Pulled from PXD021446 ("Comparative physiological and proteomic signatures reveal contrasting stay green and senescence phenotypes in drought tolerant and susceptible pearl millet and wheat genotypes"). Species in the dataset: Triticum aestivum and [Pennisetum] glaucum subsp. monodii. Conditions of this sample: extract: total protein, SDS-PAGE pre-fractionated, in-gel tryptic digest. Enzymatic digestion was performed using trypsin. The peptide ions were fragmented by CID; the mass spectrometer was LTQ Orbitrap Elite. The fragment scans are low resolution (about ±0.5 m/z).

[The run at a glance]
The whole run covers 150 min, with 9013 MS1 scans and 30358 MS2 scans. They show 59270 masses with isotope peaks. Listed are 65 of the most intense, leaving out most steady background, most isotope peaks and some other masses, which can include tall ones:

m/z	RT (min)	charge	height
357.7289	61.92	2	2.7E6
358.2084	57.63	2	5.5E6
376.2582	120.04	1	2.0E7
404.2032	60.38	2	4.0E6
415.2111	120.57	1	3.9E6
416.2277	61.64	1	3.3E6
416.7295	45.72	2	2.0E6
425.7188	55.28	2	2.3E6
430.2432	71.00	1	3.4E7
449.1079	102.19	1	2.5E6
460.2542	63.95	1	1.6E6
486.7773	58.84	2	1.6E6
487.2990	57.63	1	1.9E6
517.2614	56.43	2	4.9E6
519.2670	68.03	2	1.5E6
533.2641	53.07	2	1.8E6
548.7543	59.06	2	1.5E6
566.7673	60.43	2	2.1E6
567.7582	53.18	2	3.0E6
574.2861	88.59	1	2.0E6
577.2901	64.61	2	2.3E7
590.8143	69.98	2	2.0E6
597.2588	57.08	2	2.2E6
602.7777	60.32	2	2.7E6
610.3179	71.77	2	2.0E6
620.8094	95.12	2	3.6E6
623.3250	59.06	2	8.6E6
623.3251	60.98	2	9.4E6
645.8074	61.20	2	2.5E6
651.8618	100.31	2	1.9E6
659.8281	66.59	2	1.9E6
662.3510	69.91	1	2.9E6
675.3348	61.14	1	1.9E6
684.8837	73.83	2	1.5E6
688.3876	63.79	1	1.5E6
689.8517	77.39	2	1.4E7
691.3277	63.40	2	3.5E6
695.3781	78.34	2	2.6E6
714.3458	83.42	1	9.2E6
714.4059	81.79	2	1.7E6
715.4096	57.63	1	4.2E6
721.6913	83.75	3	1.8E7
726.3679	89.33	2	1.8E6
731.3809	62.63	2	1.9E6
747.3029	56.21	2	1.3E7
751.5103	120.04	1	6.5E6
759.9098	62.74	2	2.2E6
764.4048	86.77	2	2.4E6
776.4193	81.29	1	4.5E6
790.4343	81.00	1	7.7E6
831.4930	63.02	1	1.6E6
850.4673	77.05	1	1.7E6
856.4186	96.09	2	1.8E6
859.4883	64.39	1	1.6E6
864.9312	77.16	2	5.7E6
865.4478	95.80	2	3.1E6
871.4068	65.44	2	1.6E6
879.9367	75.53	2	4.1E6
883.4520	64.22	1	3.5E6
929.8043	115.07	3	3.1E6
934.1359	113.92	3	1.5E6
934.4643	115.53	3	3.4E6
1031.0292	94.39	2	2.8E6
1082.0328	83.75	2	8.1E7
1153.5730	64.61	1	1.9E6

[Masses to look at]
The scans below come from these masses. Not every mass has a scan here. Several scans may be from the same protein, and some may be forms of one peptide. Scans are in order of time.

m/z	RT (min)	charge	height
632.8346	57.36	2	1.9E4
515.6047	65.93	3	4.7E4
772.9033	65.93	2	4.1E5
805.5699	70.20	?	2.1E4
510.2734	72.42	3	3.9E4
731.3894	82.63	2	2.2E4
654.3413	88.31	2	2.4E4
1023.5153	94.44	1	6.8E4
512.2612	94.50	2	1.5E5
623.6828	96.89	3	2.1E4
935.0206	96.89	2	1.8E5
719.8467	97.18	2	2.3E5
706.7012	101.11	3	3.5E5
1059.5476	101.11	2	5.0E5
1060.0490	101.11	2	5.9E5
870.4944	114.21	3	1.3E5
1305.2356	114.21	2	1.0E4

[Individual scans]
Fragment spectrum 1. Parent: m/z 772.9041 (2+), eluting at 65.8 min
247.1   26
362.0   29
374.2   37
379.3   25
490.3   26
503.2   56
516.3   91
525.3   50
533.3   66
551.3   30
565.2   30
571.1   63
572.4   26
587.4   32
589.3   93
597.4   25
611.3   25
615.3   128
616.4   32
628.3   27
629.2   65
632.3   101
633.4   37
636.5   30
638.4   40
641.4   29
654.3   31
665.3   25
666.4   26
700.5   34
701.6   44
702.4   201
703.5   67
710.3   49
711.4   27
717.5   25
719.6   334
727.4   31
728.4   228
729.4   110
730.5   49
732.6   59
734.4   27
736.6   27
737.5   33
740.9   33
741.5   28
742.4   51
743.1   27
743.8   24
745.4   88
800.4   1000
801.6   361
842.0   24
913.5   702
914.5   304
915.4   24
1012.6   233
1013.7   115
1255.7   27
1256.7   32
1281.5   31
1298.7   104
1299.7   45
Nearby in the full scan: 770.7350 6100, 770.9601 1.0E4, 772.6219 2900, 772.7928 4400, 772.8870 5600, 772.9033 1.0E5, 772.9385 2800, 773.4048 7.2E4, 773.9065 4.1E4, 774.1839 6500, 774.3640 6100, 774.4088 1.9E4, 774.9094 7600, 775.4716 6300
Assignment: VM(ox)DK(carb)VLPAEEGAVK
Probability: 0.65
Also possible: (carb)-VM(ox)DKVLPAEEGAVK (0.25)
Source protein: O-methyltransferase domain-containing protein (LOC123135034, A0A3B6PSU4, Triticum aestivum)
Ion assignments for the leading candidate: 247.1: b2+, 362.0: b3+, 374.2: y4+, 503.2: y5+, 516.3: b4-NH3+, 533.3: b4+, 615.3: b5-NH3+ or y6-NH3+, 632.3: b5+ or y6+, 717.5: a6+, 727.4: b6-H2O+, 728.4: b6-NH3+, 729.4: b6-NH3+ isotope, 745.4: b6+, 800.4: y8+, 801.6: y8+ isotope, 913.5: y9+, 914.5: y9+ isotope, 1012.6: y10+, 1013.7: y10+ isotope, 1298.7: y12+

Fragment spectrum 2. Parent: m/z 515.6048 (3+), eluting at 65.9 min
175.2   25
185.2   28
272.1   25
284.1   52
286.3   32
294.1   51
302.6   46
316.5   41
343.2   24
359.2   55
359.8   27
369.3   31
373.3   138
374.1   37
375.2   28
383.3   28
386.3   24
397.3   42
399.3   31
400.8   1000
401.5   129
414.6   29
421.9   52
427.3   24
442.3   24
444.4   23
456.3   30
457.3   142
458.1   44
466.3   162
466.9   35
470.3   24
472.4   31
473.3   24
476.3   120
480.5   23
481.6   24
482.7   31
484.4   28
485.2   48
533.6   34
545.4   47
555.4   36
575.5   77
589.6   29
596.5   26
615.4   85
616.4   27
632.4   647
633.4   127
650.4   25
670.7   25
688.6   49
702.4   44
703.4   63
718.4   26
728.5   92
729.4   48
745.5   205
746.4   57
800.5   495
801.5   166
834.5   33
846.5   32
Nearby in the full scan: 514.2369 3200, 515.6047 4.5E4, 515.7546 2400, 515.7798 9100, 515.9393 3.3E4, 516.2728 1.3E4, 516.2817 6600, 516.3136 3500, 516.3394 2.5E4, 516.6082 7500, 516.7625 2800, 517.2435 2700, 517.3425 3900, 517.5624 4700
Assignment: VM(ox)DK(carb)VLPAEEGAVK
Probability: 0.55
Also possible: (carb)-VM(ox)DKVLPAEEGAVK (0.25)
Source protein: O-methyltransferase domain-containing protein (LOC123135034, A0A3B6PSU4, Triticum aestivum), if the peptide is right
Ion assignments for the leading candidate: 373.3: b6++, 400.8: y8++, 457.3: y9++ or b8++, 632.4: y6+ or b5+, 703.4: y7+, 728.5: b6-NH3+, 729.4: b6-NH3+ isotope, 745.5: b6+, 746.4: b6+ isotope, 800.5: y8+, 801.5: y8+ isotope

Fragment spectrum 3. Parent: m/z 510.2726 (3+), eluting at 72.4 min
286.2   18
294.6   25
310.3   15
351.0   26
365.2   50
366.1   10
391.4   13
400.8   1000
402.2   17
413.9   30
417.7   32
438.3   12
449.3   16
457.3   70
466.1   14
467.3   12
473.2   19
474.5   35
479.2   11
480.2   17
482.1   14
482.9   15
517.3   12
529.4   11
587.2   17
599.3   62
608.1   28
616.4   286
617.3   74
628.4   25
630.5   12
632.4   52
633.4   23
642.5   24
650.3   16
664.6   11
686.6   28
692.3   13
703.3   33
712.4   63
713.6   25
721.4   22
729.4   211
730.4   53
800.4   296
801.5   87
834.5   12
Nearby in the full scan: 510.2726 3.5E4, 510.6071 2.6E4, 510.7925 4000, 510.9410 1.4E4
Assignment: VMDK(carb)VLPAEEGAVK
Probability: 0.80
Also possible: (carb)-VMDKVLPAEEGAVK (0.10)
Source protein: O-methyltransferase domain-containing protein (LOC123135034, A0A3B6PSU4, Triticum aestivum)
Ion assignments for the leading candidate: 400.8: y8++, 413.9: b7++, 457.3: y9++, 599.3: b5-NH3+, 616.4: b5+, 617.3: b5+ isotope, 632.4: y6+, 642.5: b12++, 703.3: y7+, 712.4: b6-NH3+, 729.4: b6+, 730.4: b6+ isotope, 800.4: y8+, 801.5: y8+ isotope

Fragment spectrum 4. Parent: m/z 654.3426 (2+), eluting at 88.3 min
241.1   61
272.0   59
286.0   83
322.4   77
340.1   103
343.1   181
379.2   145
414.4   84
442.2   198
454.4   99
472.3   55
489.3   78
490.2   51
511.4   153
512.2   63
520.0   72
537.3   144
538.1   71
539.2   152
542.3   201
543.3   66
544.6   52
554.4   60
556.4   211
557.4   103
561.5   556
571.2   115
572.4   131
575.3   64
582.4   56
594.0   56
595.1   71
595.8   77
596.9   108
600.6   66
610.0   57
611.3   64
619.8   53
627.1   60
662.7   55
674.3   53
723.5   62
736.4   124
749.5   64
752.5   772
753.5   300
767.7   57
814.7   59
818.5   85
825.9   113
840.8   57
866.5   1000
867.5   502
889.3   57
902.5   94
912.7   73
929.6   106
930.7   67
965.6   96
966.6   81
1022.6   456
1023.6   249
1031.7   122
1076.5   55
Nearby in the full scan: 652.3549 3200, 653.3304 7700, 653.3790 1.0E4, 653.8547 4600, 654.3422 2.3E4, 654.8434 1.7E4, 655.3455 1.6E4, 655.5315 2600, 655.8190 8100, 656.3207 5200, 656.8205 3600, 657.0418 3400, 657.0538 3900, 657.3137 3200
Assignment: DAVGVNPLYFGR
Probability: 0.99
Source protein: Asparagine synthetase [glutamine-hydrolyzing] (CFC21_051903, A0A9R1K639, Triticum aestivum)
Ion assignments: 343.1: b4+, 379.2: y3+, 442.2: b5+, 539.2: b6-NH3+, 542.3: y4+, 543.3: y4+ isotope, 556.4: b6+, 557.4: b6+ isotope, 561.5: y10++, 596.9: y11++, 749.5: b8-NH3+, 752.5: y6+, 753.5: y6+ isotope, 866.5: y7+, 867.5: y7+ isotope, 929.6: b9+, 930.7: b9+ isotope, 965.6: y8+, 1022.6: y9+, 1023.6: y9+ isotope, 1076.5: b10+

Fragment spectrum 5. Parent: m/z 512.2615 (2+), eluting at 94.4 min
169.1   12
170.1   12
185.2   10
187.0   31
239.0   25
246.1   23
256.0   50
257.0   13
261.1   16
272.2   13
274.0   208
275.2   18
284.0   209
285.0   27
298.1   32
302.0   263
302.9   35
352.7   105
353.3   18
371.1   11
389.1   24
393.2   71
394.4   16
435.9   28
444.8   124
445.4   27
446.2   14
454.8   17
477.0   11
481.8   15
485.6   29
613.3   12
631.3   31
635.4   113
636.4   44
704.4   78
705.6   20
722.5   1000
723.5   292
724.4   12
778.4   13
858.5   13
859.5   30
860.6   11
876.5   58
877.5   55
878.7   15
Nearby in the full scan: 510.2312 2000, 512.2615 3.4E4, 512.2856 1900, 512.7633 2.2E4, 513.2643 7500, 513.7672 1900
Assignment: DWSEIFVK
Probability: 0.99
Source protein: O-methyltransferase domain-containing protein (LOC123135034, A0A3B6PSU4, Triticum aestivum)
Ion assignments: 246.1: y2+, 274.0: a2+, 284.0: b2-H2O+, 302.0: b2+, 352.7: y6-H2O++, 389.1: b3+, 393.2: y3+, 394.4: y3+ isotope, 631.3: b5+, 635.4: y5+, 636.4: y5+ isotope, 704.4: y6-H2O+, 705.6: y6-H2O+ isotope, 722.5: y6+, 723.5: y6+ isotope, 859.5: b7-H2O+, 860.6: b7-H2O+ isotope

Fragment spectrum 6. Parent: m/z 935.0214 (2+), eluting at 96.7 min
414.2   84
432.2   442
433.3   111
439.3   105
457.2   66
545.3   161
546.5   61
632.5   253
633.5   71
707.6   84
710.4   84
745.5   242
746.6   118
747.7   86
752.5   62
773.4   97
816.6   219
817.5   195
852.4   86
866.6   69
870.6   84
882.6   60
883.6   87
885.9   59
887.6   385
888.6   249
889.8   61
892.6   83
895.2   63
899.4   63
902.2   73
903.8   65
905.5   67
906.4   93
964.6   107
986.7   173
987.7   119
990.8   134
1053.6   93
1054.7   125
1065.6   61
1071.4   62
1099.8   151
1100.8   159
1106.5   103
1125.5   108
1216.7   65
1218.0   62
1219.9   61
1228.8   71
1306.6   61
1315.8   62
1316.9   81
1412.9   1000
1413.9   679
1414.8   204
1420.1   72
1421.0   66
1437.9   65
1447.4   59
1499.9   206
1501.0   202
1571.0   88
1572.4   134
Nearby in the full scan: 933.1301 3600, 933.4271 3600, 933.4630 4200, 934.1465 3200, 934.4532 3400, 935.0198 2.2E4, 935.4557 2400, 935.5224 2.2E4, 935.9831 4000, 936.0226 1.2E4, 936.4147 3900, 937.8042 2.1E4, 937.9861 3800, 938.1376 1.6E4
Assignment: LGGAASPSELVAALSLPTSK
Probability: 0.99
Source protein: O-methyltransferase domain-containing protein (LOC123135034, A0A3B6PSU4, Triticum aestivum)
Ion assignments: 432.2: y4+, 433.3: y4+ isotope, 439.3: b6-H2O+, 457.2: b6+, 545.3: y5+, 546.5: y5+ isotope, 632.5: y6+, 633.5: y6+ isotope, 745.5: y7+, 746.6: y7+ isotope, 752.5: b9-H2O+, 816.6: y8+, 870.6: y9-NH3+, 883.6: b10+, 887.6: y9+, 888.6: y9+ isotope, 964.6: b11-H2O+, 986.7: y10+, 987.7: y10+ isotope, 1053.6: b12+, 1099.8: y11+, 1228.8: y12+, 1306.6: b15-H2O+, 1315.8: y13+, 1412.9: y14+, 1413.9: y14+ isotope, 1437.9: b16+, 1499.9: y15+, 1501.0: y15+ isotope, 1571.0: y16+

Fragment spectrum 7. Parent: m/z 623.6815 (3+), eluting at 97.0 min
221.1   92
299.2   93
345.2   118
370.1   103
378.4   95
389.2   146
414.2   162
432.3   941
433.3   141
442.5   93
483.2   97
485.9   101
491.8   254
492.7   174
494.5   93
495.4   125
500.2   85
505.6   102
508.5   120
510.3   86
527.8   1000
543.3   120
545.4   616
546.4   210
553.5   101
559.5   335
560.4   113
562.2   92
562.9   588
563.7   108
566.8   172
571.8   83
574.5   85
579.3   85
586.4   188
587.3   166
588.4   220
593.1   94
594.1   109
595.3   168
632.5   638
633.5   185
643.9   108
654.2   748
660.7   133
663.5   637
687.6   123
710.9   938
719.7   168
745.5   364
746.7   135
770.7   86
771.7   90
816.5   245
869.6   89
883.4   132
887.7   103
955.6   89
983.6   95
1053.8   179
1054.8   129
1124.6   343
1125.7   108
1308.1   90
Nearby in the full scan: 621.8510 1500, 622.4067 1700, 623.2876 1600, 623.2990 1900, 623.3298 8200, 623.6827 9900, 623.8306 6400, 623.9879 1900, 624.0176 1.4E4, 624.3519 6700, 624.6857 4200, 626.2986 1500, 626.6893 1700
Same neutral mass as scan 6, at another charge and at about the same time. The peaks in common include scan 6's b10+, y4+, y5+, y6+, y7+ and y8+.
Assignment: LGGAASPSELVAALSLPTSK
Probability: 0.99
Source protein: O-methyltransferase domain-containing protein (LOC123135034, A0A3B6PSU4, Triticum aestivum)
Ion assignments: 299.2: b4+, 432.3: y4+, 433.3: y4+ isotope, 442.5: b10++, 491.8: b11++, 545.4: y5+, 546.4: y5+ isotope, 562.9: b13++, 632.5: y6+, 633.5: y6+ isotope, 654.2: b15-H2O++, 719.7: b16++, 745.5: y7+, 746.7: y7+ isotope, 816.5: y8+, 869.6: y9-H2O+ or y19-H2O++, 883.4: b10+, 1124.6: b13+, 1125.7: b13+ isotope

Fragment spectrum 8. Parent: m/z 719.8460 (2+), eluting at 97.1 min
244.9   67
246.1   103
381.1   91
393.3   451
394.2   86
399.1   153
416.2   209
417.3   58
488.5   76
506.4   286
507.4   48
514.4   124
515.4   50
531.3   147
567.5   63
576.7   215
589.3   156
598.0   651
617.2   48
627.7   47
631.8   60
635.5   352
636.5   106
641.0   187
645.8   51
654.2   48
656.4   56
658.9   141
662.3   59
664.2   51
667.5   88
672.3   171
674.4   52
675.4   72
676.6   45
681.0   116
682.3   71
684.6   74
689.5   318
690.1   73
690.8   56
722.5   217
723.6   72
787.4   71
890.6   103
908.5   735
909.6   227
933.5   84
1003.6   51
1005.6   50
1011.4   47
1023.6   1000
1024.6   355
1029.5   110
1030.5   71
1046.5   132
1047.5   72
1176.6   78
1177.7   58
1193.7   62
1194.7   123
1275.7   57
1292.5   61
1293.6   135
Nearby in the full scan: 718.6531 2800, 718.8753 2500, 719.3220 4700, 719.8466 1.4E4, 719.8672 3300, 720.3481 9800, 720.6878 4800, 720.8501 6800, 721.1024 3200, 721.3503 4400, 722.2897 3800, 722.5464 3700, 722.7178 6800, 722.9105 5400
Assignment: no confident match

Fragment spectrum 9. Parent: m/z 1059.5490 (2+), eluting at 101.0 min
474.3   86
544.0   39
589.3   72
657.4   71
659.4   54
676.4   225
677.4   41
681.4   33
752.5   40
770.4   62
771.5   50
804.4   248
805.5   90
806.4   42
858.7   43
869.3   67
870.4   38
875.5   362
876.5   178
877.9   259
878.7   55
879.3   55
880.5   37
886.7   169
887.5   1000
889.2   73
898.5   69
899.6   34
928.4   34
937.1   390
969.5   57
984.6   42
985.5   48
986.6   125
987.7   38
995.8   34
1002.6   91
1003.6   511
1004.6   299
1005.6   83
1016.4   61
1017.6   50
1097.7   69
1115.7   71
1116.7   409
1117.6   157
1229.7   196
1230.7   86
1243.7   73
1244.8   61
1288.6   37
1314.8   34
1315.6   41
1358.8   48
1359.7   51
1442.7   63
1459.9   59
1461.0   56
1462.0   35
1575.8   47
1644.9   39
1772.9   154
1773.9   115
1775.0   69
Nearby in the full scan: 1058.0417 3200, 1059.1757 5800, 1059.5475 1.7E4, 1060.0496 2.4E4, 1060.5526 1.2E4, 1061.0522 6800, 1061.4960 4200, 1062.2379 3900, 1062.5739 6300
Assignment: VFVPTDTELLQAQSDLWR
Probability: 0.99
Source protein: O-methyltransferase domain-containing protein (LOC123135034, A0A3B6PSU4, Triticum aestivum)
Ion assignments: 474.3: y3+, 589.3: y4+, 676.4: y5+, 677.4: y5+ isotope, 804.4: y6+, 805.5: y6+ isotope, 875.5: y7+, 876.5: y7+ isotope, 877.9: y15-H2O++, 984.6: b9-H2O+, 986.6: y8-NH3+, 987.7: y8-NH3+ isotope, 1002.6: b9+, 1003.6: y8+, 1004.6: y8+ isotope, 1097.7: b10-H2O+, 1115.7: b10+, 1116.7: y9+, 1117.6: y9+ isotope, 1229.7: y10+, 1230.7: y10+ isotope, 1243.7: b11+, 1244.8: b11+ isotope, 1314.8: b12+, 1358.8: y11+, 1359.7: y11+ isotope, 1459.9: y12+, 1461.0: y12+ isotope, 1644.9: b15+, 1772.9: y15+, 1773.9: y15+ isotope

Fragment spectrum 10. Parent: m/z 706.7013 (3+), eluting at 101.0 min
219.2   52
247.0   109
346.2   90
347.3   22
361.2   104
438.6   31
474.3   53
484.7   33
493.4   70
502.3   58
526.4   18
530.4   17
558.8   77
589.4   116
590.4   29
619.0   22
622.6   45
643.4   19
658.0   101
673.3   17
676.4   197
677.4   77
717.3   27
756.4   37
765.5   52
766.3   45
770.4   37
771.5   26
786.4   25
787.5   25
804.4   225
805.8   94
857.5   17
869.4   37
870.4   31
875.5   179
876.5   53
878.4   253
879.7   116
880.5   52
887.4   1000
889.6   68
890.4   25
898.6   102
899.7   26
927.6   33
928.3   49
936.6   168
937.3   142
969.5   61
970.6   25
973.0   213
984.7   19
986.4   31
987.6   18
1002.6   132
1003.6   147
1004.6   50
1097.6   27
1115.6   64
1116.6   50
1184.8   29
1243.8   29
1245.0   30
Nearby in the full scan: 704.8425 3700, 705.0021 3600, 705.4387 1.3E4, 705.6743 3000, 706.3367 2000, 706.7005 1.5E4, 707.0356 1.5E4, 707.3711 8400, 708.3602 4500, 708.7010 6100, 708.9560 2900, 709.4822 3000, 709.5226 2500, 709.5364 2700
Same neutral mass as scan 9, in a different charge state and at about the same time. The peaks in common include scan 9's b10+, b11+, y3+, y4+, y5+, y6+, y7+ and y8+.
Assignment: VFVPTDTELLQAQSDLWR
Probability: 0.99
Source protein: O-methyltransferase domain-containing protein (LOC123135034, A0A3B6PSU4, Triticum aestivum)
Ion assignments: 219.2: a2+, 346.2: b3+, 361.2: y2+, 474.3: y3+, 589.4: y4+, 590.4: y4+ isotope, 622.6: b11++, 658.0: b12++, 676.4: y5+, 677.4: y5+ isotope, 756.4: b14-H2O++, 765.5: b14++, 786.4: y6-H2O+, 787.5: y6-NH3+, 804.4: y6+, 875.5: y7+, 876.5: y7+ isotope, 879.7: b16++, 887.4: y15++, 889.6: b8+, 890.4: b8+ isotope, 927.6: y16-H2O++, 936.6: y16++, 1002.6: b9+, 1003.6: y8+, 1004.6: y8+ isotope, 1115.6: b10+, 1243.8: b11+

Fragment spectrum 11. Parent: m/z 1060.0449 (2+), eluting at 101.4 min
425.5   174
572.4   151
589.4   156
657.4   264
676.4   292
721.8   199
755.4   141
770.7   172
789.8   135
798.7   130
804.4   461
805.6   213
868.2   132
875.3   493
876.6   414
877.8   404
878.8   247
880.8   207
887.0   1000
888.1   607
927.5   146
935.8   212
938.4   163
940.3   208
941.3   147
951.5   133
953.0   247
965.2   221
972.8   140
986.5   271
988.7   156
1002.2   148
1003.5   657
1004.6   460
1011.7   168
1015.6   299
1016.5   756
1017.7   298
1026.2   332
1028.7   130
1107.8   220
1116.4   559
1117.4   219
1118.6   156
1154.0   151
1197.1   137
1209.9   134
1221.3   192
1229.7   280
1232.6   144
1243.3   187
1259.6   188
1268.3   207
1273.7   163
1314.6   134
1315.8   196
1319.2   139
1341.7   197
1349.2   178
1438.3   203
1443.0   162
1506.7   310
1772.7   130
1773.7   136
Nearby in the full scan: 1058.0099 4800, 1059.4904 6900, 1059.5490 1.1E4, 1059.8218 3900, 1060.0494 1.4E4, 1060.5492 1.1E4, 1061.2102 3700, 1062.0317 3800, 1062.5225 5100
Assignment: VFVPTDTELLQAQSDLWR isolated at M+1
Probability: 0.90
Source protein: O-methyltransferase domain-containing protein (LOC123135034, A0A3B6PSU4, Triticum aestivum)
Ion assignments: 589.4: y4+, 676.4: y5+, 804.4: y6+, 875.3: y7+, 887.0: y15++, 986.5: y8-NH3+, 1003.5: y8+, 1004.6: y8+ isotope, 1116.4: y9+, 1117.4: y9+ isotope, 1229.7: y10+, 1314.6: b12+, 1341.7: y11-NH3+, 1772.7: y15+, 1773.7: y15+ isotope

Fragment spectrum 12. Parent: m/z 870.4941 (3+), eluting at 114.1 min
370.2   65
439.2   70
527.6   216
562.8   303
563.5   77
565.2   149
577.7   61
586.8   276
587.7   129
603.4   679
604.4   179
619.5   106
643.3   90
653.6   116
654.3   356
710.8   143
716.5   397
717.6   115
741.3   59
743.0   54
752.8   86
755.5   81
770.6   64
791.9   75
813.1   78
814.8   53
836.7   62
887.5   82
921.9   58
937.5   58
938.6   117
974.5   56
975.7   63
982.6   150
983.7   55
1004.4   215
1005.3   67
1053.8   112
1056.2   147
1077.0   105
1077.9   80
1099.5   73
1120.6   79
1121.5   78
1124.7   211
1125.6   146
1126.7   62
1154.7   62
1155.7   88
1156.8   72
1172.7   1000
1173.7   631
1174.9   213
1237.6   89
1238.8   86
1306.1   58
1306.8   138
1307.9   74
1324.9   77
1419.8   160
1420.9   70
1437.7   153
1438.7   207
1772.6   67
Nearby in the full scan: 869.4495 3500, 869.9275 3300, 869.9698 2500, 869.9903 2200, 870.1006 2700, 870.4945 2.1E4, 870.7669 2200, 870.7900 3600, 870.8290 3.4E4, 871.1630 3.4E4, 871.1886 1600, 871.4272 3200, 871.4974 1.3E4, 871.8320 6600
Relative to scan 7, this peptide measures about 740.44 Da heavier. Shared peaks include that scan's b13+ and b13++. Moved by the same mass: that scan's y4+ to 1172.7 (y10+ here).
Assignment: LGGAASPSELVAALSLPTSK(carb)LPFLAR
Probability: 0.90
Source protein: O-methyltransferase domain-containing protein (LOC123135034, A0A3B6PSU4, Triticum aestivum)
Ion assignments: 370.2: b5+, 439.2: b6-H2O+, 562.8: b13++, 603.4: y5+, 604.4: y5+ isotope, 619.5: b14++, 654.3: b15-H2O++, 716.5: y6+, 717.6: y6+ isotope, 814.8: y15++, 887.5: y7+, 938.6: b20-H2O++, 974.5: y8+, 982.6: b11+, 983.7: b11+ isotope, 1004.4: b21++, 1077.0: y20++, 1120.6: y21++, 1124.7: b13+, 1125.6: b13+ isotope, 1154.7: y10-H2O+, 1155.7: y10-NH3+, 1156.8: y10-NH3+ isotope, 1172.7: y10+, 1173.7: y10+ isotope, 1306.8: b15-H2O+, 1307.9: b15-H2O+ isotope, 1324.9: b15+, 1419.8: b16-H2O+, 1420.9: b16-H2O+ isotope, 1437.7: b16+

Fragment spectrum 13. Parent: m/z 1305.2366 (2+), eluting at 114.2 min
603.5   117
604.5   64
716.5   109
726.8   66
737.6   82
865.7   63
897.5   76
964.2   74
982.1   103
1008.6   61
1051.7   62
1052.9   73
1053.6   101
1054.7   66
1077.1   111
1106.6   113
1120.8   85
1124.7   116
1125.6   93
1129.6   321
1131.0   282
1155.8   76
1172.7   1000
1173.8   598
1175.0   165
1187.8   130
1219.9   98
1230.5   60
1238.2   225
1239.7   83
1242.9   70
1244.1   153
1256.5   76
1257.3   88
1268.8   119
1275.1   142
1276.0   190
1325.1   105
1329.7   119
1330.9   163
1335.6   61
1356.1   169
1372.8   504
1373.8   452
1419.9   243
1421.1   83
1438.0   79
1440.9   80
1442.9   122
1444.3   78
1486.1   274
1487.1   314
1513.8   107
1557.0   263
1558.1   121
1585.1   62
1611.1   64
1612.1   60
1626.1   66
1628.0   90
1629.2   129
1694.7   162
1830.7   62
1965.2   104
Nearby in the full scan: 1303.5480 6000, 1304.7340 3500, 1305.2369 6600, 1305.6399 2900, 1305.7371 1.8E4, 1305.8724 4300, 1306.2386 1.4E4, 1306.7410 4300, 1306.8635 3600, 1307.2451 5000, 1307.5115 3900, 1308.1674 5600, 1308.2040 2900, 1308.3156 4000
Assignment: LGGAASPSELVAALSLPTSK(carb)LPFLAR
Probability: 0.40
Source protein: O-methyltransferase domain-containing protein (LOC123135034, A0A3B6PSU4, Triticum aestivum), if the peptide is right
Ion assignments: 603.5: y5+, 716.5: y6+, 1053.6: b12+, 1054.7: b12+ isotope, 1077.1: y20++, 1106.6: b13-H2O+, 1120.8: y21++, 1124.7: b13+, 1125.6: b13+ isotope, 1155.8: y10-NH3+, 1172.7: y10+, 1173.8: y10+ isotope, 1239.7: y25-H2O++, 1268.8: y11-NH3+, 1372.8: y12+, 1373.8: y12+ isotope, 1438.0: b16+, 1486.1: y13+, 1487.1: y13+ isotope, 1557.0: y14+, 1558.1: y14+ isotope, 1611.1: y15-NH3+, 1612.1: y15-NH3+ isotope, 1628.0: y15+

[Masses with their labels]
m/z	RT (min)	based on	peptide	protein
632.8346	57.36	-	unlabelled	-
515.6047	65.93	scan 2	VM(ox)DK(carb)VLPAEEGAVK (uncertain)	O-methyltransferase domain-containing protein (A0A3B6PSU4), if the peptide is right
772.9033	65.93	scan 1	VM(ox)DK(carb)VLPAEEGAVK (site uncertain)	O-methyltransferase domain-containing protein (A0A3B6PSU4)
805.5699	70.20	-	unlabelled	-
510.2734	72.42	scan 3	VMDK(carb)VLPAEEGAVK (site uncertain)	O-methyltransferase domain-containing protein (A0A3B6PSU4)
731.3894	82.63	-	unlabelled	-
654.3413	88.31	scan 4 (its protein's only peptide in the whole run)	DAVGVNPLYFGR	Asparagine synthetase [glutamine-hydrolyzing] (A0A9R1K639) (rests on one peptide)
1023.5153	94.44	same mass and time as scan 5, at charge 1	DWSEIFVK	O-methyltransferase domain-containing protein (A0A3B6PSU4)
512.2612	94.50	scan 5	DWSEIFVK	O-methyltransferase domain-containing protein (A0A3B6PSU4)
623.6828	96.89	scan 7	LGGAASPSELVAALSLPTSK	O-methyltransferase domain-containing protein (A0A3B6PSU4)
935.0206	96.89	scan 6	LGGAASPSELVAALSLPTSK	O-methyltransferase domain-containing protein (A0A3B6PSU4)
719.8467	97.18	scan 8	unlabelled	-
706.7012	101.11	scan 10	VFVPTDTELLQAQSDLWR	O-methyltransferase domain-containing protein (A0A3B6PSU4)
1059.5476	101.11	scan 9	VFVPTDTELLQAQSDLWR	O-methyltransferase domain-containing protein (A0A3B6PSU4)
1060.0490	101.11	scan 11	VFVPTDTELLQAQSDLWR isolated at M+1	O-methyltransferase domain-containing protein (A0A3B6PSU4)
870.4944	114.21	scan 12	LGGAASPSELVAALSLPTSK(carb)LPFLAR	O-methyltransferase domain-containing protein (A0A3B6PSU4)
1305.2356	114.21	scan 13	LGGAASPSELVAALSLPTSK(carb)LPFLAR (only a guess)	O-methyltransferase domain-containing protein (A0A3B6PSU4), if the peptide is right

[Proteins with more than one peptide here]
- Scans 1, 3, 5, 6, 7, 9, 10, 11 and 12: 5 peptides of O-methyltransferase domain-containing protein (LOC123135034, A0A3B6PSU4, Triticum aestivum). These scans cover residues 8-25, 51-76, 235-248 and 336-343 of its 365 residues. Scans 2 and 13 may belong here too.